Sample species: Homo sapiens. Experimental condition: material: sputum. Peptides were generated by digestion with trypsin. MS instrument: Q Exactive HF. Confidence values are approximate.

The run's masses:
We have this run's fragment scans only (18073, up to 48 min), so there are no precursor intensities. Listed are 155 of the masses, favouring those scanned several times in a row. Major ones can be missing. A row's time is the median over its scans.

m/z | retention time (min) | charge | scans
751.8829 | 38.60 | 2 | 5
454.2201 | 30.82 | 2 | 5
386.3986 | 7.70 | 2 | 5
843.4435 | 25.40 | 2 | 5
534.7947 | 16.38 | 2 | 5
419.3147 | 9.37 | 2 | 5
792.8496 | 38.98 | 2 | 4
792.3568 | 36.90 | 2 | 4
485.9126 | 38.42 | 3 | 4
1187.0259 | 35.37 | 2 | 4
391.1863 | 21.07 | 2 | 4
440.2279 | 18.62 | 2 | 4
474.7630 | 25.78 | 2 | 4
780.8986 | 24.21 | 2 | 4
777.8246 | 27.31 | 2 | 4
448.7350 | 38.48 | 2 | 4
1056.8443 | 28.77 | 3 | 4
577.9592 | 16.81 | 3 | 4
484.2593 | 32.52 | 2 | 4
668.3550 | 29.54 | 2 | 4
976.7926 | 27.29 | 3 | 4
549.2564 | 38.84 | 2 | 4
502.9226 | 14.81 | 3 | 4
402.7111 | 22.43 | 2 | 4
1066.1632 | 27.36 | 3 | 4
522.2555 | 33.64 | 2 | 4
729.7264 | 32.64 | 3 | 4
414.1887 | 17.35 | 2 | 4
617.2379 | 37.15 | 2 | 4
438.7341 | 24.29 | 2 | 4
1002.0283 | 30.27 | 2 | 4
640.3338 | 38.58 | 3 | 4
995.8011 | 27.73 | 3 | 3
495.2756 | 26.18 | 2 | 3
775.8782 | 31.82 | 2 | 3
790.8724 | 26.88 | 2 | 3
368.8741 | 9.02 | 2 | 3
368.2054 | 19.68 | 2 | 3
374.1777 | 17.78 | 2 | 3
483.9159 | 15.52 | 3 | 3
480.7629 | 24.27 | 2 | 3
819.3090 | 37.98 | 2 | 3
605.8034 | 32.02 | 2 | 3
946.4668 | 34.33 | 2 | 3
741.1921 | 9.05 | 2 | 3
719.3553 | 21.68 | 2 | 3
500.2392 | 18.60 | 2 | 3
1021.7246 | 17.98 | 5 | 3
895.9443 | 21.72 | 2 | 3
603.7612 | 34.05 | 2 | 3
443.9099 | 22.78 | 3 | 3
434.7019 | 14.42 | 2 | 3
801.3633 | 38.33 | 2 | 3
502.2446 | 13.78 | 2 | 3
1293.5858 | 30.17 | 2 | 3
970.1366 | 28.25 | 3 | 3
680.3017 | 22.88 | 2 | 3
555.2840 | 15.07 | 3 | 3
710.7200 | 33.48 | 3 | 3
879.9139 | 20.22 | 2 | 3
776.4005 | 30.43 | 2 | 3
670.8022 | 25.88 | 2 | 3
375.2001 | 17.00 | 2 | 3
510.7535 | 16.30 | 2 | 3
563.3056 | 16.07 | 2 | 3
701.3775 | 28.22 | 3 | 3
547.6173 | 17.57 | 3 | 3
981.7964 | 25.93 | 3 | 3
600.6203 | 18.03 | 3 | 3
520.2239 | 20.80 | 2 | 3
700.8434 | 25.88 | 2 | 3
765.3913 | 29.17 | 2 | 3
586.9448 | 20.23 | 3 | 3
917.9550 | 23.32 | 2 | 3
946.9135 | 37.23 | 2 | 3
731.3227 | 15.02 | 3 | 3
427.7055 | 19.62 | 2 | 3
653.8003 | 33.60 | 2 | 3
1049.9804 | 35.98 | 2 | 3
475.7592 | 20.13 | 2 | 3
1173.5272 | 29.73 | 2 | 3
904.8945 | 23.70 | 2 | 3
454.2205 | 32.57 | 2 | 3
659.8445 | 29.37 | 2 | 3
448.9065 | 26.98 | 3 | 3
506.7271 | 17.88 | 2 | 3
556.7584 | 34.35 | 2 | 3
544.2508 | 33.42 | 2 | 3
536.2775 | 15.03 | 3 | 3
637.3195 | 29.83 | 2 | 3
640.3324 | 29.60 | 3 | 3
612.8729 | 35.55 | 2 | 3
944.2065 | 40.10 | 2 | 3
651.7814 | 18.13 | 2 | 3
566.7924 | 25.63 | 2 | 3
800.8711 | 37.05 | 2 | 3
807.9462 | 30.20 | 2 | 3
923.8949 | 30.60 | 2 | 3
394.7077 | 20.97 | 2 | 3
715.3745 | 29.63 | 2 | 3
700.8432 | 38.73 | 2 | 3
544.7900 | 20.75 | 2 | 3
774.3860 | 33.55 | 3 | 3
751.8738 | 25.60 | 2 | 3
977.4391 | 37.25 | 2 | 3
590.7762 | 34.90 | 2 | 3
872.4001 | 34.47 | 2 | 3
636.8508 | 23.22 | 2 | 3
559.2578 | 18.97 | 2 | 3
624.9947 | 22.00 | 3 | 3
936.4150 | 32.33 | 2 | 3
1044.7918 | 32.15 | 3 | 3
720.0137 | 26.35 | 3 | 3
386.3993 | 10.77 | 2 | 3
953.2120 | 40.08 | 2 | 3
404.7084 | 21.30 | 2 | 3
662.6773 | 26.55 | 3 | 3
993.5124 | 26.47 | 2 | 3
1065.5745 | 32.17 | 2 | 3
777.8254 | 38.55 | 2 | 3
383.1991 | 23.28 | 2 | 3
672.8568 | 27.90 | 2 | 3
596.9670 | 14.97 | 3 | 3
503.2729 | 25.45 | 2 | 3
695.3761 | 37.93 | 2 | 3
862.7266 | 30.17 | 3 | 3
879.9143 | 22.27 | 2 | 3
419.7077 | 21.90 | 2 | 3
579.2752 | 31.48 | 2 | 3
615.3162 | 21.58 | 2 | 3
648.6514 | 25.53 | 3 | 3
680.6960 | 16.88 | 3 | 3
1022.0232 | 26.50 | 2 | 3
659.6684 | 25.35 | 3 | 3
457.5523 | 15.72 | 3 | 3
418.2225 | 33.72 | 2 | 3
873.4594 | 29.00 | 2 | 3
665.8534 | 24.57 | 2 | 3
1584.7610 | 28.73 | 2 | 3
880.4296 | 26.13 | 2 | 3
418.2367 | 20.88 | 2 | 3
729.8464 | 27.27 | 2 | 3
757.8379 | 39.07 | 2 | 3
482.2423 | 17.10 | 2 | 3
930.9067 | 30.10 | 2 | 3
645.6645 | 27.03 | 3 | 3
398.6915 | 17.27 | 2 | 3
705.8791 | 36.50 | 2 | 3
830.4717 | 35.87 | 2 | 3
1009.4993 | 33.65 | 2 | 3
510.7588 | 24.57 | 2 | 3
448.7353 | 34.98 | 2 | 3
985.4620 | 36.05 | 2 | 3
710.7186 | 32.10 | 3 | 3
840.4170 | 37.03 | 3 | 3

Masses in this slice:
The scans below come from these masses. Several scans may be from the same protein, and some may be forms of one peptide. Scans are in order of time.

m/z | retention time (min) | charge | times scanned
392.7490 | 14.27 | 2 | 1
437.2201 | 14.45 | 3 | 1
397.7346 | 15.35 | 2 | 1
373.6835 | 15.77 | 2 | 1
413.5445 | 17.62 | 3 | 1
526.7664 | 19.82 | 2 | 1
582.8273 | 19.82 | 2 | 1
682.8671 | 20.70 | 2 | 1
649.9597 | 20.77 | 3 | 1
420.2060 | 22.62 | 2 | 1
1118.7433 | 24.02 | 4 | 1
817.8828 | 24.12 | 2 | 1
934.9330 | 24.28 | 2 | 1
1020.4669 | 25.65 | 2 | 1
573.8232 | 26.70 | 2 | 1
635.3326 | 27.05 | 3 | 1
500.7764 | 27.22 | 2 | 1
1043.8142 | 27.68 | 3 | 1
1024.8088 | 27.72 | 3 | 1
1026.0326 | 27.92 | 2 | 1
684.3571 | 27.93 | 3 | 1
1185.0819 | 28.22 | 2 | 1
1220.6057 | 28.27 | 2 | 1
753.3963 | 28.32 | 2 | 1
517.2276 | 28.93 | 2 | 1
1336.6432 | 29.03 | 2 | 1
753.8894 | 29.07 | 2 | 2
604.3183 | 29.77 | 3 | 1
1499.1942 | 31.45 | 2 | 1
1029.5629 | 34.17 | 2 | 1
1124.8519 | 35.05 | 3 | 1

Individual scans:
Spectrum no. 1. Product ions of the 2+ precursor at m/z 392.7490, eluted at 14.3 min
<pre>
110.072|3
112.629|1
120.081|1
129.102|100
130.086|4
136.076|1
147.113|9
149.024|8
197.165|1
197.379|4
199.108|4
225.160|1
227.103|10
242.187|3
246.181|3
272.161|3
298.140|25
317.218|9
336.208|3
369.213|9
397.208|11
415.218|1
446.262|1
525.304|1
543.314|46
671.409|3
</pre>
First choice: IKPEAVK
Confidence: very high
Labelled peaks:
* 147.113 = y1
* 246.181 = y2
* 317.218 = y3
* 446.262 = y4
* 543.314 = y5
* 272.161 = y5(2+)
* 671.409 = y6
* 336.208 = y6(2+)
* 242.187 = b2
* 129.102 = y1-18
* 130.086 = y1-17
* 525.304 = y5-18
* 225.160 = b2-17
* 298.140 = int(PEA)
* 397.208 = int(PEAV)

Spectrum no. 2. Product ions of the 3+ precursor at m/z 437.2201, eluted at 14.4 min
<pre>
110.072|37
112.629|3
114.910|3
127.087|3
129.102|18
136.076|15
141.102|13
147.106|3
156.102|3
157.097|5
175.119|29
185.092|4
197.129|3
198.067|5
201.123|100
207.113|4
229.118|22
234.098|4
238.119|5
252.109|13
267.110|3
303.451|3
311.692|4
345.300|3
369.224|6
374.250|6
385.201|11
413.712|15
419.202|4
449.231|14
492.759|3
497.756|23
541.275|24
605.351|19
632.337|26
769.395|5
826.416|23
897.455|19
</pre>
First choice: DLSPAGHEEAKR
Confidence: very high
Labelled peaks:
* 175.119 = y1
* 374.250 = y3
* 632.337 = y5
* 769.395 = y6
* 385.201 = y6(2+)
* 826.416 = y7
* 413.712 = y7(2+)
* 897.455 = y8
* 449.231 = y8(2+)
* 497.756 = y9(2+)
* 541.275 = y10(2+)
* 229.118 = b2
* 201.123 = a2
* 157.097 = int(SP-28)
* 185.092 = int(SP)
* 267.110 = int(HE)
* 110.072 = imm(H)

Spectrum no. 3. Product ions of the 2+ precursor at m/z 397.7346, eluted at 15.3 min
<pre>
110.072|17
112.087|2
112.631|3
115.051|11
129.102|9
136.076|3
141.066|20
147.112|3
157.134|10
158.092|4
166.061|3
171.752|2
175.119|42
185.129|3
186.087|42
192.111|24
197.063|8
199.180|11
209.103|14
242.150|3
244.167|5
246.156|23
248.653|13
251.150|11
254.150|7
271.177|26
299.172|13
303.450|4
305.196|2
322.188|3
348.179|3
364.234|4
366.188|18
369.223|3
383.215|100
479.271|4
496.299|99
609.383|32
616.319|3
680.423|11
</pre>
First choice: GGALIHAR
Confidence: very high
Labelled peaks:
* 175.119 = y1
* 246.156 = y2
* 383.215 = y3
* 496.299 = y4
* 248.653 = y4(2+)
* 609.383 = y5
* 305.196 = y5(2+)
* 680.423 = y6
* 369.223 = y7(2+)
* 115.051 = b2
* 186.087 = b3
* 299.172 = b4
* 366.188 = y3-17
* 479.271 = y4-17
* 158.092 = a3
* 271.177 = a4
* 157.134 = int(AL-28)
* 185.129 = int(AL)
* 209.103 = int(HA)
* 242.150 = int(GAL)
* 251.150 = int(IH)
* 322.188 = int(IHA)
* 364.234 = int(LIH)
* 110.072 = imm(H)
* 112.087 = imm(R-17)

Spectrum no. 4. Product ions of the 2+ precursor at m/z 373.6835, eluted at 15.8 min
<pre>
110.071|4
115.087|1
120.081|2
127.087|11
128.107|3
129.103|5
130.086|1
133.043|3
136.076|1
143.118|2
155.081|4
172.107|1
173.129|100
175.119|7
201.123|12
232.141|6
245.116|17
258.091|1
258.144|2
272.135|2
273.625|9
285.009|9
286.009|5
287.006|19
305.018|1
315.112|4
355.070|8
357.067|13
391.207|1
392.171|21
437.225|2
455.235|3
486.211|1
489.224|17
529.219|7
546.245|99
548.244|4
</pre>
First choice: SLGPC(cam)GR
Confidence: very high
Labelled peaks:
* 175.119 = y1
* 232.141 = y2
* 392.171 = y3
* 489.224 = y4
* 245.116 = y4(2+)
* 546.245 = y5
* 273.625 = y5(2+)
* 201.123 = b2
* 258.144 = b3
* 529.219 = y5-17
* 173.129 = a2
* 127.087 = int(GP-28)
* 155.081 = int(GP)
* 258.091 = int(PC(cam))
* 315.112 = int(GPC(cam))
* 133.043 = imm(C(cam))

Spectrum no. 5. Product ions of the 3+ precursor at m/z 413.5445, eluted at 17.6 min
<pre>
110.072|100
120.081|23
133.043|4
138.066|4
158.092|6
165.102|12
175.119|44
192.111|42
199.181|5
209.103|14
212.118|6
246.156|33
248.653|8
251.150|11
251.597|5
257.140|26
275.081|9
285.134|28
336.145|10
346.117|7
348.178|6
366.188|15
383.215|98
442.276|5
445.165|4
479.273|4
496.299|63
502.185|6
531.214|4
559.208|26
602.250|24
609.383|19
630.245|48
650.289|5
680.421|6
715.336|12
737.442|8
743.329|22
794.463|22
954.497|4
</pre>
Relative to scan 3, the neutral mass is about 444.16 Da heavier. Shared peaks include scan 3's y1, y2, y3, y4, y4(2+), y5 and y6. Shifted by that mass: that scan's b2 to 559.208 (b5 here), b3 to 630.245 (b6 here), b4 to 743.329 (b7 here).
First choice: HFC(cam)GGALIHAR
Confidence: very high
Labelled peaks:
* 175.119 = y1
* 246.156 = y2
* 383.215 = y3
* 192.111 = y3(2+)
* 496.299 = y4
* 248.653 = y4(2+)
* 609.383 = y5
* 680.421 = y6
* 737.442 = y7
* 794.463 = y8
* 954.497 = y9
* 285.134 = b2
* 445.165 = b3
* 502.185 = b4
* 251.597 = b4(2+)
* 559.208 = b5
* 630.245 = b6
* 743.329 = b7
* 158.092 = y1-17
* 366.188 = y3-17
* 479.273 = y4-17
* 257.140 = a2
* 531.214 = a5
* 602.250 = a6
* 715.336 = a7
* 209.103 = int(HA)
* 251.150 = int(IH)
* 275.081 = int(C(cam)GG)
* 346.117 = int(C(cam)GGA)
* 110.072 = imm(H)
* 120.081 = imm(F)
* 133.043 = imm(C(cam))

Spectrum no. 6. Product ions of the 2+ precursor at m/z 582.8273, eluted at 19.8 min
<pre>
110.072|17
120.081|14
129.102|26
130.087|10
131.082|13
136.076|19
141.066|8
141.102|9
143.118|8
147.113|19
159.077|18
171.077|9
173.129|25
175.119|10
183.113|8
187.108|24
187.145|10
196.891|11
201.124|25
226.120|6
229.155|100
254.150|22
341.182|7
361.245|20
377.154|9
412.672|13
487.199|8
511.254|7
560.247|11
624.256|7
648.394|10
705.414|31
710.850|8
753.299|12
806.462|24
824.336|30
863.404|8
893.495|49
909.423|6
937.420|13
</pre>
First choice: ASLSTGSTVTIK
Confidence: very high
Labelled peaks:
* 147.113 = y1
* 361.245 = y3
* 648.394 = y6
* 705.414 = y7
* 806.462 = y8
* 893.495 = y9
* 159.077 = b2
* 129.102 = y1-18
* 130.087 = y1-17
* 141.066 = b2-18
* 254.150 = b3-18
* 341.182 = b4-18
* 131.082 = a2

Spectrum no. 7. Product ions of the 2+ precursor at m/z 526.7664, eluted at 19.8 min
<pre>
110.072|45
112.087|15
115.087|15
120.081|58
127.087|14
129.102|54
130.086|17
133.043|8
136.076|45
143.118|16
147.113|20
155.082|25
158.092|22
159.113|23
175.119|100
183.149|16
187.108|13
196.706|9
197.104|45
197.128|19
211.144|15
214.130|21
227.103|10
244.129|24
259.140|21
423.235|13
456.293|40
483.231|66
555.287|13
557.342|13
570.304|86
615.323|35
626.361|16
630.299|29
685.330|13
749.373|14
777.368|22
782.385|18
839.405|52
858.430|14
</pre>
First choice: GRGPDFFTR
Confidence: very high
Labelled peaks:
* 175.119 = y1
* 423.235 = y3
* 570.304 = y4
* 685.330 = y5
* 782.385 = y6
* 839.405 = y7
* 214.130 = b2
* 483.231 = b5
* 630.299 = b6
* 777.368 = b7
* 158.092 = y1-17
* 259.140 = y2-17
* 197.104 = b2-17
* 749.373 = a7
* 127.087 = int(GP-28)
* 155.082 = int(GP)
* 112.087 = imm(R-17)
* 120.081 = imm(F)

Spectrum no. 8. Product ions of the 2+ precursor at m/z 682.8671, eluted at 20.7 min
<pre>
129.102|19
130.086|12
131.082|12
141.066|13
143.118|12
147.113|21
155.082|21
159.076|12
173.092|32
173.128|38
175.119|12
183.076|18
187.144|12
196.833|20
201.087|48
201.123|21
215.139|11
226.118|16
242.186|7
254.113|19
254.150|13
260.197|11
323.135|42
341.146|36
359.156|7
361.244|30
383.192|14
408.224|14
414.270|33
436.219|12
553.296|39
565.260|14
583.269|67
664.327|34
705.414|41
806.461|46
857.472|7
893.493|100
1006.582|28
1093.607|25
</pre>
Compared with scan 6, this peptide measures about 200.08 Da heavier. The peaks in common include scan 6's y1, y3, y7, y8 and y9. Moved by the same mass: that scan's b2 to 359.156 (b4 here).
First choice: EAASLSTGSTVTIK
Confidence: very high
Labelled peaks:
* 147.113 = y1
* 260.197 = y2
* 361.244 = y3
* 705.414 = y7
* 806.461 = y8
* 893.493 = y9
* 1006.582 = y10
* 1093.607 = y11
* 201.087 = b2
* 359.156 = b4
* 129.102 = y1-18
* 130.086 = y1-17
* 242.186 = y2-18
* 183.076 = b2-18
* 254.113 = b3-18
* 341.146 = b4-18
* 173.092 = a2
* 131.082 = int(AS-28)
* 141.066 = int(AS-18)
* 159.076 = int(AS)
* 173.128 = int(SL-28)
* 187.144 = int(TI-28)
* 201.123 = int(SL)
* 215.139 = int(TI)

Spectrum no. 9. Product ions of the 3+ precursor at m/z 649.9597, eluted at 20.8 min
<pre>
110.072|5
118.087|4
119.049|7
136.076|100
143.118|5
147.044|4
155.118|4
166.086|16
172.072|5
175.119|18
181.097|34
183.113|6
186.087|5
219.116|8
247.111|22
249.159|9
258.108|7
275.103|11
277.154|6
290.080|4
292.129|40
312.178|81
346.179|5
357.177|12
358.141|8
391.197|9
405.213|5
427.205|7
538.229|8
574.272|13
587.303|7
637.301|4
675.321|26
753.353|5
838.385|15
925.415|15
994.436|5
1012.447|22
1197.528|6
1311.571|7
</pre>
First choice: YQVM(ox)VNGQSSYTFDHR
Confidence: very high
Labelled peaks:
* 175.119 = y1
* 312.178 = y2
* 427.205 = y3
* 574.272 = y4
* 675.321 = y5
* 838.385 = y6
* 925.415 = y7
* 1012.447 = y8
* 1197.528 = y10
* 1311.571 = y11
* 292.129 = b2
* 391.197 = b3
* 538.229 = b4
* 637.301 = b5
* 994.436 = y8-18
* 275.103 = b2-17
* 172.072 = int(NG)
* 186.087 = int(GQ)
* 219.116 = int(VM(ox)-28)
* 247.111 = int(VM(ox))
* 346.179 = int(VM(ox)V)
* 110.072 = imm(H)
* 136.076 = imm(Y)

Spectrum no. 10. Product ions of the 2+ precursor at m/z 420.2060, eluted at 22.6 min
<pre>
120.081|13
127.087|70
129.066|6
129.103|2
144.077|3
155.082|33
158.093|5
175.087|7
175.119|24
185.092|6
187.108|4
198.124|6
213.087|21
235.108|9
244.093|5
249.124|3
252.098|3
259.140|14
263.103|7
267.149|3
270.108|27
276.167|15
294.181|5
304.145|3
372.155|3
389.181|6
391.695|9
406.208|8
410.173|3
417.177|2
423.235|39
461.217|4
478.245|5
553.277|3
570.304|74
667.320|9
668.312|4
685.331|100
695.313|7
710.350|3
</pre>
Relative to scan 7, this peptide measures about 213.12 Da lighter. Shared peaks include scan 7's y1, y3, y4 and y5. Moved by the same mass: scan 7's b5 to 270.108 (b3 here), b6 to 417.177 (b4 here).
First choice: GPDFFTR
Confidence: very high
Labelled peaks:
* 175.119 = y1
* 276.167 = y2
* 423.235 = y3
* 570.304 = y4
* 685.331 = y5
* 391.695 = y6(2+)
* 155.082 = b2
* 270.108 = b3
* 417.177 = b4
* 158.093 = y1-17
* 259.140 = y2-17
* 406.208 = y3-17
* 553.277 = y4-17
* 667.320 = y5-18
* 252.098 = b3-18
* 127.087 = a2
* 389.181 = a4
* 185.092 = int(PD-28)
* 213.087 = int(PD)
* 235.108 = int(DF-28)
* 249.124 = int(FT)
* 263.103 = int(DF)
* 410.173 = int(DFF)
* 120.081 = imm(F)

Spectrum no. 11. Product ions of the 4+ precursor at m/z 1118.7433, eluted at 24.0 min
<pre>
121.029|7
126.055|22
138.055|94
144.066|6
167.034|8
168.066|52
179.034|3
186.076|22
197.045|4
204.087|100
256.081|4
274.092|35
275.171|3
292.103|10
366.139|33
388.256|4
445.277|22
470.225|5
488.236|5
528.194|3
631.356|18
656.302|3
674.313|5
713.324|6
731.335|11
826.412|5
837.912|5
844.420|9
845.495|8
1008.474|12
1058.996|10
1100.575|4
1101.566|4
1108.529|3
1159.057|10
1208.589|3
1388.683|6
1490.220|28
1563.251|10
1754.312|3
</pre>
First choice: no confident match

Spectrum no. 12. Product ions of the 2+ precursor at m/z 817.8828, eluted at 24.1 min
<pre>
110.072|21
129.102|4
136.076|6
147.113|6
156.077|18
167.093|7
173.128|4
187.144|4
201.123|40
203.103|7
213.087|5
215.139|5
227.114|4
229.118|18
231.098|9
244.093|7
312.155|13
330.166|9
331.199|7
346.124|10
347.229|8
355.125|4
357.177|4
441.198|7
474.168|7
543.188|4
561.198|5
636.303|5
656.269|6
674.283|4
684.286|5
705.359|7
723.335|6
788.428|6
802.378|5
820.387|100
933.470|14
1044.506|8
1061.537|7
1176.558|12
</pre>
First choice: DLTEDQLPSC(cam)ESLK
Confidence: very high
Labelled peaks:
* 147.113 = y1
* 347.229 = y3
* 636.303 = y5
* 723.335 = y6
* 820.387 = y7
* 933.470 = y8
* 1061.537 = y9
* 1176.558 = y10
* 229.118 = b2
* 330.166 = b3
* 129.102 = y1-18
* 802.378 = y7-18
* 1044.506 = y9-17
* 312.155 = b3-18
* 441.198 = b4-18
* 684.286 = b6-18
* 201.123 = a2
* 187.144 = int(LT-28)
* 203.103 = int(TE-28)
* 213.087 = int(TE-18)
* 215.139 = int(LT)
* 231.098 = int(TE)
* 244.093 = int(DQ)
* 346.124 = int(TED)
* 357.177 = int(DQL)
* 474.168 = int(PSC(cam)E)
* 561.198 = int(PSC(cam)ES)
* 674.283 = int(PSC(cam)ESL)

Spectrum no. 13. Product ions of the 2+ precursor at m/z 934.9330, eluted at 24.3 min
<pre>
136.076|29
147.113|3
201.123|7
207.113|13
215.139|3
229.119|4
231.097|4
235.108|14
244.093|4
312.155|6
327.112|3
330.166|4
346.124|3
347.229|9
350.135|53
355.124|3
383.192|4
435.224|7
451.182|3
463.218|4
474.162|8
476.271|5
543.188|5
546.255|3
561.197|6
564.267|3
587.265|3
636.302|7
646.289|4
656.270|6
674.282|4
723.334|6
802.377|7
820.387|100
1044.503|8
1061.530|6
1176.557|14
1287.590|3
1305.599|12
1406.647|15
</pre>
Against scan 12, this peptide measures about 234.10 Da heavier. Recurring here: that scan's y1, y3, y5, y6, y7, y9 and y10. Shifted by that mass: that scan's b2 to 463.218 (b4 here), b3 to 564.267 (b5 here).
First choice: YADLTEDQLPSC(cam)ESLK
Confidence: very high
Labelled peaks:
* 147.113 = y1
* 347.229 = y3
* 476.271 = y4
* 636.302 = y5
* 723.334 = y6
* 820.387 = y7
* 1061.530 = y9
* 1176.557 = y10
* 1305.599 = y11
* 1406.647 = y12
* 235.108 = b2
* 350.135 = b3
* 463.218 = b4
* 564.267 = b5
* 802.377 = y7-18
* 1044.503 = y9-17
* 1287.590 = y11-18
* 546.255 = b5-18
* 207.113 = a2
* 435.224 = a4
* 201.123 = int(SL)
* 215.139 = int(LT)
* 229.119 = int(DL)
* 231.097 = int(TE)
* 244.093 = int(DQ)
* 312.155 = int(DLT-18)
* 330.166 = int(DLT)
* 346.124 = int(TED)
* 474.162 = int(PSC(cam)E)
* 561.197 = int(PSC(cam)ES)
* 674.282 = int(PSC(cam)ESL)
* 136.076 = imm(Y)

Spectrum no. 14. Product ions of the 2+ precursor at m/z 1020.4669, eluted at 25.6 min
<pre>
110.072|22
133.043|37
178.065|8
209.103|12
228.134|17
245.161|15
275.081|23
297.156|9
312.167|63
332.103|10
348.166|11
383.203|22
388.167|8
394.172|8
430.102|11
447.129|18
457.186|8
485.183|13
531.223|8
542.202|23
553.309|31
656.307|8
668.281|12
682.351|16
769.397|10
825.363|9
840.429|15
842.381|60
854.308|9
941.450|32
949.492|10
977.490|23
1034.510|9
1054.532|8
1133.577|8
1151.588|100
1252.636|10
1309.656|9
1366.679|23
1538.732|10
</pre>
First choice: GGIC(cam)NGDGGTPLVC(cam)EGLAHGV
Confidence: very high
Labelled peaks:
* 312.167 = y3
* 383.203 = y4
* 553.309 = y6
* 682.351 = y7
* 842.381 = y8
* 941.450 = y9
* 1054.532 = y10
* 1151.588 = y11
* 1252.636 = y12
* 1309.656 = y13
* 1366.679 = y14
* 1538.732 = y16
* 228.134 = b3
* 388.167 = b4
* 1133.577 = y11-18
* 485.183 = b5-17
* 542.202 = b6-17
* 209.103 = int(AH)
* 275.081 = int(C(cam)N)
* 332.103 = int(C(cam)NG)
* 447.129 = int(C(cam)NGD)
* 656.307 = int(PLVC(cam)EG)
* 110.072 = imm(H)
* 133.043 = imm(C(cam))

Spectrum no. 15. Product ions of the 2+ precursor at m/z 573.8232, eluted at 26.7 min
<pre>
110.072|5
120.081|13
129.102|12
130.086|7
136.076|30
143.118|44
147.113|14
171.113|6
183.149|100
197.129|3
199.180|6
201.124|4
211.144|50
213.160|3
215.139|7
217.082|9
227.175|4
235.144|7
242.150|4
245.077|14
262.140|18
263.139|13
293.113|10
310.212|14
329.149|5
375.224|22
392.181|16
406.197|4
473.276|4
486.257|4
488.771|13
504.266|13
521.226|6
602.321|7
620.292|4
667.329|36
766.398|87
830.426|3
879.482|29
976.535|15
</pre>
First choice: GIPIVYELDK
Confidence: very high
Labelled peaks:
* 147.113 = y1
* 262.140 = y2
* 375.224 = y3
* 504.266 = y4
* 667.329 = y5
* 766.398 = y6
* 879.482 = y7
* 976.535 = y8
* 488.771 = y8(2+)
* 171.113 = b2
* 129.102 = y1-18
* 130.086 = y1-17
* 486.257 = y4-18
* 143.118 = a2
* 183.149 = int(IP-28)
* 211.144 = int(IP)
* 213.160 = int(IV)
* 235.144 = int(VY-28)
* 263.139 = int(VY)
* 293.113 = int(YE)
* 310.212 = int(PIV)
* 392.181 = int(VYE)
* 406.197 = int(YEL)
* 473.276 = int(PIVY)
* 521.226 = int(YELD)
* 602.321 = int(PIVYE)
* 136.076 = imm(Y)

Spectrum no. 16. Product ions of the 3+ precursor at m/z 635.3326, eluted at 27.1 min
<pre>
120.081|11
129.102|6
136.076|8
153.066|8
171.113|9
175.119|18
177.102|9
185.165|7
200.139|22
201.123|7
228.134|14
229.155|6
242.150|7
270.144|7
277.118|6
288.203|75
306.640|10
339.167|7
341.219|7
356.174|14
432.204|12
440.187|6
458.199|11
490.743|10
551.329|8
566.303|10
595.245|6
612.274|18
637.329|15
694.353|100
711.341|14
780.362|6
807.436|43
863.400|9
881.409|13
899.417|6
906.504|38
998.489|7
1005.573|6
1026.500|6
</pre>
First choice: QSQNPGVSTVVLGAYDLR
Confidence: very high
Labelled peaks:
* 175.119 = y1
* 288.203 = y2
* 637.329 = y5
* 694.353 = y6
* 807.436 = y7
* 906.504 = y8
* 1005.573 = y9
* 458.199 = b4
* 612.274 = b6
* 711.341 = b7
* 899.417 = b9
* 998.489 = b10
* 339.167 = y6-17(2+)
* 440.187 = b4-18
* 595.245 = b6-17
* 780.362 = b8-18
* 881.409 = b9-18
* 171.113 = int(LG)
* 201.123 = int(TV)
* 242.150 = int(LGA)
* 341.219 = int(VLGA)
* 136.076 = imm(Y)

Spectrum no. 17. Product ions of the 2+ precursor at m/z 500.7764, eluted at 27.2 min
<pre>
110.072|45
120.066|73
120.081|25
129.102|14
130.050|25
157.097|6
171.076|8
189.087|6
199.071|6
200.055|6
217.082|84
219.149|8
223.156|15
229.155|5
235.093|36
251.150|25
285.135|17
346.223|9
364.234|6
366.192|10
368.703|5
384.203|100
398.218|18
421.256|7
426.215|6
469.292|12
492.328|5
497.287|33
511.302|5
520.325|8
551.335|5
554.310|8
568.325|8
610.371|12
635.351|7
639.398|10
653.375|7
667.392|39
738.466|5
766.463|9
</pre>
First choice: VFHLLGVDT
Confidence: very high
Labelled peaks:
* 120.066 = y1
* 235.093 = y2
* 384.203 = b3
* 497.287 = b4
* 610.371 = b5
* 667.392 = b6
* 766.463 = b7
* 217.082 = y2-18
* 368.703 = y7-18(2+)
* 366.192 = b3-18
* 219.149 = a2
* 469.292 = a4
* 639.398 = a6
* 738.466 = a7
* 129.102 = int(GV-28)
* 157.097 = int(GV)
* 223.156 = int(HL-28)
* 251.150 = int(HL)
* 285.135 = int(FH)
* 364.234 = int(HLL)
* 398.218 = int(FHL)
* 421.256 = int(HLLG)
* 511.302 = int(FHLL)
* 110.072 = imm(H)
* 120.081 = imm(F)

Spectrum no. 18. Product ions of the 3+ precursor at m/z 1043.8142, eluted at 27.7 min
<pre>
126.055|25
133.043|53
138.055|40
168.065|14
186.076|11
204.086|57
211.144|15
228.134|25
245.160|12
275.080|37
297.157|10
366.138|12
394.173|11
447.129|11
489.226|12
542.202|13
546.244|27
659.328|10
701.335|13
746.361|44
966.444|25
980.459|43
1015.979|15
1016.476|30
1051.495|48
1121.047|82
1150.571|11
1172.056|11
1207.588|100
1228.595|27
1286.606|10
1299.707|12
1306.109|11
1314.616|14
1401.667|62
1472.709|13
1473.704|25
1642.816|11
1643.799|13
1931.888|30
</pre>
Compared with scan 14, the neutral mass is about 1089.50 Da heavier. Recurring here: that scan's b3. Moved by the same mass: that scan's y3 to 1401.667 (y13 here), y4 to 1472.709 (y14 here), y6 to 1642.816 (y16 here), y8 to 1931.888 (y18 here).
First choice: GGIC(cam)NGDGGTPLVC(cam)EGLAH(cam)GVASFSLGPC(cam)GR
Confidence: high
Labelled peaks:
* 489.226 = y4
* 546.244 = y5
* 659.328 = y6
* 746.361 = y7
* 980.459 = y9
* 1051.495 = y10
* 1150.571 = y11
* 1207.588 = y12
* 1401.667 = y13
* 701.335 = y13(2+)
* 1472.709 = y14
* 1642.816 = y16
* 1931.888 = y18
* 966.444 = y18(2+)
* 1015.979 = y19(2+)
* 1121.047 = y21(2+)
* 1228.595 = y24(2+)
* 1314.616 = y26(2+)
* 228.134 = b3
* 1306.109 = y26-17(2+)
* 542.202 = b6-17
* 211.144 = int(PL)
* 275.080 = int(C(cam)N)
* 447.129 = int(C(cam)NGD)
* 133.043 = imm(C(cam))
* 1016.476 = y19(2+) isotope

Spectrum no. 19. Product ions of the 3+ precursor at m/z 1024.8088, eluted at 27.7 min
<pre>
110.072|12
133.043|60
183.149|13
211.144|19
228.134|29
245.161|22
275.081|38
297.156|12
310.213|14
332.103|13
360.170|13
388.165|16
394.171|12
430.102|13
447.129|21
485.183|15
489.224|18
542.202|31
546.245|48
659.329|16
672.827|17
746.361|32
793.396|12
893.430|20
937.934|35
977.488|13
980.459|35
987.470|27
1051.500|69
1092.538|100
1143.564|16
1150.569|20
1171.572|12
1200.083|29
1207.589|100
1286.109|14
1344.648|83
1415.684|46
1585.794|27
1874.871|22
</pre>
Compared with scan 18, this peptide measures about 57.02 Da lighter. The peaks in common include that scan's y4, y5, y6, y7, y9, y10, y11 and y12. Moved by the same mass, divided by the ion's charge: scan 18's y13 to 1344.648, y13(2+) to 672.827, y14 to 1415.684, y16 to 1585.794, y18 to 1874.871.
First choice: GGIC(cam)NGDGGTPLVC(cam)EGLAHGVASFSLGPC(cam)GR
Confidence: very high
Labelled peaks:
* 489.224 = y4
* 546.245 = y5
* 659.329 = y6
* 746.361 = y7
* 893.430 = y8
* 980.459 = y9
* 1051.500 = y10
* 1150.569 = y11
* 1207.589 = y12
* 1344.648 = y13
* 672.827 = y13(2+)
* 1415.684 = y14
* 1585.794 = y16
* 793.396 = y16(2+)
* 1874.871 = y18
* 937.934 = y18(2+)
* 987.470 = y19(2+)
* 1092.538 = y21(2+)
* 1171.572 = y23(2+)
* 1200.083 = y24(2+)
* 1286.109 = y26(2+)
* 228.134 = b3
* 388.165 = b4
* 485.183 = b5-17
* 542.202 = b6-17
* 360.170 = a4
* 183.149 = int(PL-28)
* 211.144 = int(PL)
* 275.081 = int(C(cam)N)
* 310.213 = int(PLV)
* 332.103 = int(C(cam)NG)
* 447.129 = int(C(cam)NGD)
* 110.072 = imm(H)
* 133.043 = imm(C(cam))

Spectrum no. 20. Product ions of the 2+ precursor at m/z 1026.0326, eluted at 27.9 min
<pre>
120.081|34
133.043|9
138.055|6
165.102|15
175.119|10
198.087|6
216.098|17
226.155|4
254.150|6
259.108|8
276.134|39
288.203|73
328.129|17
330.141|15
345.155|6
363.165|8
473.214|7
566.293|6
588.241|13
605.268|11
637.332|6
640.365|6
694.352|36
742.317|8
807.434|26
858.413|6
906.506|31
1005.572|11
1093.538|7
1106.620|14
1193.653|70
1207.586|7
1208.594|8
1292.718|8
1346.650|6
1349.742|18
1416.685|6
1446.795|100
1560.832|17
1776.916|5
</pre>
Against scan 16, the neutral mass is about 147.07 Da heavier. Shared peaks include that scan's y1, y2, y5, y6, y7, y8 and y9. Moved by the same mass: scan 16's b4 to 605.268 (b5 here), b7 to 858.413 (b8 here).
First choice: FQSQNPGVSTVVLGAYDLR
Confidence: very high
Labelled peaks:
* 175.119 = y1
* 288.203 = y2
* 566.293 = y4
* 637.332 = y5
* 694.352 = y6
* 807.434 = y7
* 906.506 = y8
* 1005.572 = y9
* 1106.620 = y10
* 1193.653 = y11
* 1292.718 = y12
* 1349.742 = y13
* 1446.795 = y14
* 1560.832 = y15
* 276.134 = b2
* 363.165 = b3
* 605.268 = b5
* 858.413 = b8
* 259.108 = b2-17
* 345.155 = b3-18
* 473.214 = b4-18
* 588.241 = b5-17
* 742.317 = b7-17
* 198.087 = int(QS-18)
* 216.098 = int(QS)
* 254.150 = int(PGV)
* 330.141 = int(SQN)
* 120.081 = imm(F)

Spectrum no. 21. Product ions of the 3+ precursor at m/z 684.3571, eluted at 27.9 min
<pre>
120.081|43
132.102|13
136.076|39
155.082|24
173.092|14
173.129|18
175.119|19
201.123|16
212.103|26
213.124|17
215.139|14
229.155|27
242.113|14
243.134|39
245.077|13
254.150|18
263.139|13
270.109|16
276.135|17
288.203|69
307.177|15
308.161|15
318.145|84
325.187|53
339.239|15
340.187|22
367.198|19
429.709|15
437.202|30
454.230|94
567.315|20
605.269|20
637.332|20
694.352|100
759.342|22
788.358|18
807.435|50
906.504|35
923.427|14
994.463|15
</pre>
The same neutral mass as scan 20, in a different charge state and at about the same time. Shared peaks include that scan's b2, b5, y1, y2, y5, y6, y7 and y8.
First choice: FQSQNPGVSTVVLGAYDLR
Confidence: very high
Labelled peaks:
* 175.119 = y1
* 288.203 = y2
* 637.332 = y5
* 694.352 = y6
* 807.435 = y7
* 906.504 = y8
* 276.135 = b2
* 605.269 = b5
* 759.342 = b7
* 254.150 = int(PGV)
* 120.081 = imm(F)
* 136.076 = imm(Y)

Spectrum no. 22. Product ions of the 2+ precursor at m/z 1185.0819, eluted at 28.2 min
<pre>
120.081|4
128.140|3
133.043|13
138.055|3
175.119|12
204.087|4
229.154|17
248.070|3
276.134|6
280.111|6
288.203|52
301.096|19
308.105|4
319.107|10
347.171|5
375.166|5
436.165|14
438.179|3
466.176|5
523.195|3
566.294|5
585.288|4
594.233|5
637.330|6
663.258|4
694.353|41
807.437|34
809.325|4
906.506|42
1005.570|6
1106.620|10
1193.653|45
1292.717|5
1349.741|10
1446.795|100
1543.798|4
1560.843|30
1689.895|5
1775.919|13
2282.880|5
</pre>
Relative to scan 20, the neutral mass is about 318.10 Da heavier. Shared peaks include that scan's y8, y9, y10, y11, y12, y13, y14 and y15. Shifted by that mass: scan 20's b2 to 594.233 (b5 here).
First choice: ASC(cam)FQSQNPGVSTVVLGAYDLR
Confidence: very high
Labelled peaks:
* 175.119 = y1
* 288.203 = y2
* 566.294 = y4
* 637.330 = y5
* 694.353 = y6
* 807.437 = y7
* 906.506 = y8
* 1005.570 = y9
* 1106.620 = y10
* 1193.653 = y11
* 1292.717 = y12
* 1349.741 = y13
* 1446.795 = y14
* 1560.843 = y15
* 1775.919 = y17
* 319.107 = b3
* 466.176 = b4
* 594.233 = b5
* 809.325 = b7
* 1543.798 = y15-17
* 301.096 = b3-18
* 663.258 = b6-18
* 438.179 = a4
* 248.070 = int(SC(cam))
* 276.134 = int(FQ)
* 280.111 = int(C(cam)F-28)
* 308.105 = int(C(cam)F)
* 436.165 = int(C(cam)FQ)
* 523.195 = int(SC(cam)FQ)
* 120.081 = imm(F)
* 133.043 = imm(C(cam))

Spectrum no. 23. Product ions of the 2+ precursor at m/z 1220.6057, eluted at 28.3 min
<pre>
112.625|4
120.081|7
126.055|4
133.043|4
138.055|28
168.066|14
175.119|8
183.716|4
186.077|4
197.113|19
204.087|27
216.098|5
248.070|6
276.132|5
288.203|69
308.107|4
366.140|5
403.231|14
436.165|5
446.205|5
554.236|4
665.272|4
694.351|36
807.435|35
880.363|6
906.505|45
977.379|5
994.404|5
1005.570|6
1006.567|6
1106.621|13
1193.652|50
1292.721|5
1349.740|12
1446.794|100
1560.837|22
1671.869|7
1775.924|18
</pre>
Relative to scan 22, this peptide measures about 71.05 Da heavier. The peaks in common include that scan's y9, y10, y11, y12, y13, y14, y15 and y17. Moved by the same mass: scan 22's b5 to 665.272 (b6 here), b7 to 880.363 (b8 here).
First choice: AASC(cam)FQSQNPGVSTVVLGAYDLR
Confidence: high
Labelled peaks:
* 175.119 = y1
* 288.203 = y2
* 403.231 = y3
* 694.351 = y6
* 807.435 = y7
* 906.505 = y8
* 1005.570 = y9
* 1106.621 = y10
* 1193.652 = y11
* 1292.721 = y12
* 1349.740 = y13
* 1446.794 = y14
* 1560.837 = y15
* 1775.924 = y17
* 665.272 = b6
* 880.363 = b8
* 994.404 = b9
* 1671.869 = y16-17
* 977.379 = b9-17
* 216.098 = int(QS)
* 248.070 = int(SC(cam))
* 276.132 = int(FQ)
* 308.107 = int(C(cam)F)
* 436.165 = int(C(cam)FQ)
* 120.081 = imm(F)
* 133.043 = imm(C(cam))
* 1006.567 = y9 isotope

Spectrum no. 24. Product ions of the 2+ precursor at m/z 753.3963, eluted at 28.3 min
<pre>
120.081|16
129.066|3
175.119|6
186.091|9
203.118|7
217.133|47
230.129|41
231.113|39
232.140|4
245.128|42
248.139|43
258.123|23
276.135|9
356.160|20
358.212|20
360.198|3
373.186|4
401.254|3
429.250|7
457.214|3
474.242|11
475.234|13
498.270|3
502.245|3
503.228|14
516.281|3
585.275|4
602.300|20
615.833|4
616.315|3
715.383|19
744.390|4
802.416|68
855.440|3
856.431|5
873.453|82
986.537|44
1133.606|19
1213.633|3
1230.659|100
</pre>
First choice: QFPFLASIQNQGR
Confidence: very high
Labelled peaks:
* 175.119 = y1
* 232.140 = y2
* 360.198 = y3
* 474.242 = y4
* 602.300 = y5
* 715.383 = y6
* 802.416 = y7
* 873.453 = y8
* 986.537 = y9
* 1133.606 = y10
* 1230.659 = y11
* 615.833 = y11(2+)
* 276.135 = b2
* 373.186 = b3
* 457.214 = y4-17
* 585.275 = y5-17
* 855.440 = y8-18
* 856.431 = y8-17
* 1213.633 = y11-17
* 258.123 = b2-18
* 356.160 = b3-17
* 502.245 = b4-18
* 503.228 = b4-17
* 616.315 = b5-17
* 248.139 = a2
* 744.390 = parent-18(2+)
* 217.133 = int(FP-28)
* 245.128 = int(FP)
* 358.212 = int(PFL)
* 429.250 = int(PFLA)
* 516.281 = int(PFLAS)
* 120.081 = imm(F)

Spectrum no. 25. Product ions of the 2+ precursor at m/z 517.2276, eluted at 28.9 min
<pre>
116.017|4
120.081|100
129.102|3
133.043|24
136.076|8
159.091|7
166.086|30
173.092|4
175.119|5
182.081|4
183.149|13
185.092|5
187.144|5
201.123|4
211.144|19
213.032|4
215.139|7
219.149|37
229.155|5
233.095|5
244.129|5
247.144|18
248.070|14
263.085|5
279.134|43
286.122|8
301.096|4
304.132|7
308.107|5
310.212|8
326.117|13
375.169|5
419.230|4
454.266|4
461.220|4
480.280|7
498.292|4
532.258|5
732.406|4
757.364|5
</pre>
First choice: FVMTAASC(cam)F
Confidence: low
Labelled peaks:
* 166.086 = y1
* 326.117 = y2
* 247.144 = b2
* 308.107 = y2-18
* 461.220 = b4-18
* 532.258 = b5-18
* 219.149 = a2
* 173.092 = int(TA)
* 233.095 = int(MT)
* 244.129 = int(TAA)
* 248.070 = int(SC(cam))
* 286.122 = int(MTA-18)
* 304.132 = int(MTA)
* 375.169 = int(MTAA)
* 120.081 = imm(F)
* 133.043 = imm(C(cam))

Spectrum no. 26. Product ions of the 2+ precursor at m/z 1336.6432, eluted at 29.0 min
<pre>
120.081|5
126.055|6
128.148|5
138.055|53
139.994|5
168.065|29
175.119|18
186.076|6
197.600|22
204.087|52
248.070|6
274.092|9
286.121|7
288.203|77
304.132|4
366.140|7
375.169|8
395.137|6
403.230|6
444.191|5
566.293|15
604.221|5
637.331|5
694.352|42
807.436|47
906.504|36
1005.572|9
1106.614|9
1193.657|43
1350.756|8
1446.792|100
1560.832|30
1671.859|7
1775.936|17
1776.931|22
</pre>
Compared with scan 23, the neutral mass is about 232.07 Da heavier. Shared peaks include that scan's y7, y8, y9, y10, y11, y14, y15 and y17.
First choice: MTAASC(cam)FQSQNPGVSTVVLGAYDLR
Confidence: very high
Labelled peaks:
* 175.119 = y1
* 288.203 = y2
* 403.230 = y3
* 566.293 = y4
* 637.331 = y5
* 694.352 = y6
* 807.436 = y7
* 906.504 = y8
* 1005.572 = y9
* 1106.614 = y10
* 1193.657 = y11
* 1446.792 = y14
* 1560.832 = y15
* 1775.936 = y17
* 304.132 = b3
* 375.169 = b4
* 1671.859 = y16-17
* 286.121 = b3-18
* 444.191 = b5-18
* 604.221 = b6-18
* 248.070 = int(SC(cam))
* 395.137 = int(SC(cam)F)
* 120.081 = imm(F)
* 1776.931 = y17 isotope

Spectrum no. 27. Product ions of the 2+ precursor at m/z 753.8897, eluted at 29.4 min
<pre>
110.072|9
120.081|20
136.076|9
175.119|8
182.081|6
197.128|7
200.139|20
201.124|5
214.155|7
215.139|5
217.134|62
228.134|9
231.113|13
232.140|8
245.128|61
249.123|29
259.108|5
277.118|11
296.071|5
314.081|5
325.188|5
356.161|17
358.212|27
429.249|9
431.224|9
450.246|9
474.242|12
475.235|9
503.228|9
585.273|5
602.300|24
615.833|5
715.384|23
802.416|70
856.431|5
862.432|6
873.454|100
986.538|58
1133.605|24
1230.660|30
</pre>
Against scan 24, this peptide measures about 0.99 Da heavier. Shared peaks include scan 24's y5, y6, y7, y8, y9, y10, y11 and y11(2+). Shifted by that mass: scan 24's b2 to 277.118.
First choice: Q(deam)FPFLASIQNQGR
Confidence: very high
Labelled peaks:
* 175.119 = y1
* 232.140 = y2
* 474.242 = y4
* 602.300 = y5
* 715.384 = y6
* 802.416 = y7
* 873.454 = y8
* 986.538 = y9
* 1133.605 = y10
* 1230.660 = y11
* 615.833 = y11(2+)
* 277.118 = b2
* 585.273 = y5-17
* 856.431 = y8-17
* 259.108 = b2-18
* 356.161 = b3-18
* 503.228 = b4-18
* 249.123 = a2
* 201.124 = int(SI)
* 217.134 = int(FP-28)
* 245.128 = int(FP)
* 358.212 = int(PFL)
* 429.249 = int(PFLA)
* 120.081 = imm(F)

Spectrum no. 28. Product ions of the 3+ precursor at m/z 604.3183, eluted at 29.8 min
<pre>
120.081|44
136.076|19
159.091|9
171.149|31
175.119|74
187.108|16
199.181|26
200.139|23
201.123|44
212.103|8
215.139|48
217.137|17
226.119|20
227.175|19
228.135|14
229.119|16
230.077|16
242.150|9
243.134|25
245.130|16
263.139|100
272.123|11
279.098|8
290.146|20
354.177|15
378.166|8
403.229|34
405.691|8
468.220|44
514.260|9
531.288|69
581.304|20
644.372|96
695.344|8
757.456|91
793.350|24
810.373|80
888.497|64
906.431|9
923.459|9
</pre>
First choice: PQQNLNDLMLLQLDR
Confidence: very high
Labelled peaks:
* 175.119 = y1
* 290.146 = y2
* 403.229 = y3
* 531.288 = y4
* 644.372 = y5
* 757.456 = y6
* 888.497 = y7
* 226.119 = b2
* 354.177 = b3
* 468.220 = b4
* 581.304 = b5
* 695.344 = b6
* 810.373 = b7
* 923.459 = b8
* 514.260 = y4-17
* 793.350 = b7-17
* 906.431 = b8-17
* 199.181 = int(LL-28)
* 200.139 = int(NL-28)
* 201.123 = int(DL-28)
* 217.137 = int(LM-28)
* 227.175 = int(LL)
* 228.135 = int(NL)
* 229.119 = int(DL)
* 230.077 = int(ND)
* 242.150 = int(LQ)
* 245.130 = int(LM)

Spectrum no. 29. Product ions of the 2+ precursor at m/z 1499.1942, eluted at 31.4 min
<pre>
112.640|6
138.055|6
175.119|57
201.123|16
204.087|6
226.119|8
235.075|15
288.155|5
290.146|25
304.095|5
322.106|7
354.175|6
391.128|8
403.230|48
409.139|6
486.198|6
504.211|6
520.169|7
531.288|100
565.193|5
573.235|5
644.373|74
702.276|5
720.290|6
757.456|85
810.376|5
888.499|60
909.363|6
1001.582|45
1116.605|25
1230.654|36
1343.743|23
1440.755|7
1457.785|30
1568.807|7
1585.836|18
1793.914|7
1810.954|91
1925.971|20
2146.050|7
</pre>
Relative to scan 28, the neutral mass is about 1186.44 Da heavier. Shared peaks include scan 28's y1, y2, y3, y4, y5, y6 and y7.
First choice: SISSM(ox)SENGYDPQQNLNDLMLLQLDR
Confidence: very high
Labelled peaks:
* 175.119 = y1
* 290.146 = y2
* 403.230 = y3
* 531.288 = y4
* 644.373 = y5
* 757.456 = y6
* 888.499 = y7
* 1001.582 = y8
* 1116.605 = y9
* 1230.654 = y10
* 1343.743 = y11
* 1457.785 = y12
* 1585.836 = y13
* 1810.954 = y15
* 1925.971 = y16
* 2146.050 = y18
* 201.123 = b2
* 288.155 = b3
* 909.363 = b9
* 1440.755 = y12-17
* 1568.807 = y13-17
* 1793.914 = y15-17
* 504.211 = b5-18
* 720.290 = b7-18
* 226.119 = int(PQ)
* 235.075 = int(SM(ox))
* 304.095 = int(SSM(ox)-18)
* 322.106 = int(SSM(ox))
* 354.175 = int(PQQ)
* 409.139 = int(SSM(ox)S)

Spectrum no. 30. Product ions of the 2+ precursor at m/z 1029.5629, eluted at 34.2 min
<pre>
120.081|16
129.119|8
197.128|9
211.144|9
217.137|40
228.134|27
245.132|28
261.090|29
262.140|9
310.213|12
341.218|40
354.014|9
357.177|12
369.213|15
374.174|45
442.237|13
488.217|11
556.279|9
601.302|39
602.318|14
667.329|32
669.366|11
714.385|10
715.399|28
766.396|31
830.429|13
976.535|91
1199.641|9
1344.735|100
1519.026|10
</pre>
Compared with scan 15, the neutral mass is about 911.48 Da heavier. Shared peaks include scan 15's y2, y5, y6 and y8.
First choice: IMELNLPTGIPIVYELDK
Confidence: high
Labelled peaks:
* 262.140 = y2
* 667.329 = y5
* 766.396 = y6
* 976.535 = y8
* 1344.735 = y12
* 245.132 = b2
* 374.174 = b3
* 601.302 = b5
* 714.385 = b6
* 217.137 = a2
* 211.144 = int(LP)
* 228.134 = int(LN)
* 261.090 = int(ME)
* 310.213 = int(PIV)
* 341.218 = int(LNL)
* 357.177 = int(ELN)
* 369.213 = int(LPTG)
* 488.217 = int(MELN)
* 602.318 = int(PIVYE)
* 715.399 = int(PIVYEL)

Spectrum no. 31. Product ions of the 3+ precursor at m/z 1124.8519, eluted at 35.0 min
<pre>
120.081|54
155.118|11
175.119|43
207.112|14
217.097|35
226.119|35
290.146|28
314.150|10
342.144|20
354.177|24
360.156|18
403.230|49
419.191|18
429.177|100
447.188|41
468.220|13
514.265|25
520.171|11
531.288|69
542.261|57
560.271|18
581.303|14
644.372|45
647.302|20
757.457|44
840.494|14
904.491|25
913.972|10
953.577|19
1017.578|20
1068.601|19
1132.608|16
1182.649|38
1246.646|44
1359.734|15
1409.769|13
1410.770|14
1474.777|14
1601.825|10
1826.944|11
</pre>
Relative to scan 29, this peptide measures about 375.16 Da heavier. Shared peaks include that scan's y1, y2, y3, y4, y5 and y6.
First choice: (pyro)-QTFSISSM(ox)SENGYDPQQNLNDLM(ox)LLQLDR
Confidence: very high
Labelled peaks:
* 175.119 = y1
* 290.146 = y2
* 403.230 = y3
* 531.288 = y4
* 644.372 = y5
* 757.457 = y6
* 904.491 = y7
* 1017.578 = y8
* 1132.608 = y9
* 1246.646 = y10
* 1359.734 = y11
* 1601.825 = y13
* 1826.944 = y15
* 913.972 = y15(2+)
* 360.156 = b3
* 447.188 = b4
* 560.271 = b5
* 647.302 = b6
* 514.265 = y4-17
* 840.494 = y7-64
* 953.577 = y8-64
* 1068.601 = y9-64
* 1182.649 = y10-64
* 1409.769 = y12-64
* 342.144 = b3-18
* 429.177 = b4-18
* 542.261 = b5-18
* 419.191 = a4
* 226.119 = int(PQ)
* 354.177 = int(PQQ)
* 468.220 = int(PQQN)
* 581.303 = int(PQQNL)
* 120.081 = imm(F)
* 1410.770 = y12-64 isotope

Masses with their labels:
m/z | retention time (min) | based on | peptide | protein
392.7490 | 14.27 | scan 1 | IKPEAVK | CLC
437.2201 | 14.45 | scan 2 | DLSPAGHEEAKR | PGAM1 (or a close relative)
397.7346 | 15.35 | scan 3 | GGALIHAR | AZU1
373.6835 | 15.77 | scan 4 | SLGPC(cam)GR | AZU1
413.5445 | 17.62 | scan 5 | HFC(cam)GGALIHAR | AZU1
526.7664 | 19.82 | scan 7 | GRGPDFFTR | AZU1
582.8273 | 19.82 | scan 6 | ASLSTGSTVTIK | CLC
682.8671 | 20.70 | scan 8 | EAASLSTGSTVTIK | CLC
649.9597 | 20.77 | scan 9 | YQVM(ox)VNGQSSYTFDHR | CLC
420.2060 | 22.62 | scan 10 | GPDFFTR | AZU1
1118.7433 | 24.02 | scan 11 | unknown | -
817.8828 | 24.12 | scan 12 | DLTEDQLPSC(cam)ESLK | PGAM1
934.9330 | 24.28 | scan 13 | YADLTEDQLPSC(cam)ESLK | PGAM1
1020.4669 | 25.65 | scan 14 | GGIC(cam)NGDGGTPLVC(cam)EGLAHGV | AZU1
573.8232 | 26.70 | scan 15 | GIPIVYELDK | PGAM1 (or a close relative)
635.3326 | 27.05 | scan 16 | QSQNPGVSTVVLGAYDLR | AZU1
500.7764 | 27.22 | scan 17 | VFHLLGVDT | PNP
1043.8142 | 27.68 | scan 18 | GGIC(cam)NGDGGTPLVC(cam)EGLAH(cam)GVASFSLGPC(cam)GR | AZU1
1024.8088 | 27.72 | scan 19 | GGIC(cam)NGDGGTPLVC(cam)EGLAHGVASFSLGPC(cam)GR | AZU1
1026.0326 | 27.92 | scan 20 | FQSQNPGVSTVVLGAYDLR | AZU1
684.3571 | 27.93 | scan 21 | FQSQNPGVSTVVLGAYDLR | AZU1
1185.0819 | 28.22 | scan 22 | ASC(cam)FQSQNPGVSTVVLGAYDLR | AZU1
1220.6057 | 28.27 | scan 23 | AASC(cam)FQSQNPGVSTVVLGAYDLR | AZU1
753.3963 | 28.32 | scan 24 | QFPFLASIQNQGR | AZU1
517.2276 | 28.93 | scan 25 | FVMTAASC(cam)F (uncertain) | AZU1, if the peptide is right
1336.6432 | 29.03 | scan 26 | MTAASC(cam)FQSQNPGVSTVVLGAYDLR | AZU1
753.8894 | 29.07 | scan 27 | Q(deam)FPFLASIQNQGR | AZU1
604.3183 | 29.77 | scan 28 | PQQNLNDLMLLQLDR | AZU1
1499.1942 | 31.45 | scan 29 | SISSM(ox)SENGYDPQQNLNDLMLLQLDR | AZU1
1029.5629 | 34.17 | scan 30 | IMELNLPTGIPIVYELDK | PGAM1 (or a close relative)
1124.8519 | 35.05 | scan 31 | (pyro)-QTFSISSM(ox)SENGYDPQQNLNDLM(ox)LLQLDR | AZU1

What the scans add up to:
- Scans 1, 6, 8 and 9: 4 peptides of Galectin-10 (CLC, Q05315). These scans cover residues 10-23 and 100-122 of its 142 residues.
- Scans 2, 12, 13, 15 and 30: 5 peptides of Phosphoglycerate mutase 1 (PGAM1, P18669). These scans cover residues 29-40, 142-157 and 205-222 of its 254 residues. 3 of the peptides could also come from a close relative.
- Scans 3, 4, 5, 7, 10, 14, 16, 18, 19, 20, 21, 22, 23, 24, 26, 27, 28, 29 and 31: 16 peptides of Azurocidin (AZU1, P20160). These scans cover residues 37-60, 63-87, 95-123 and 194-231 of its 251 residues. Scan 25 may belong here too.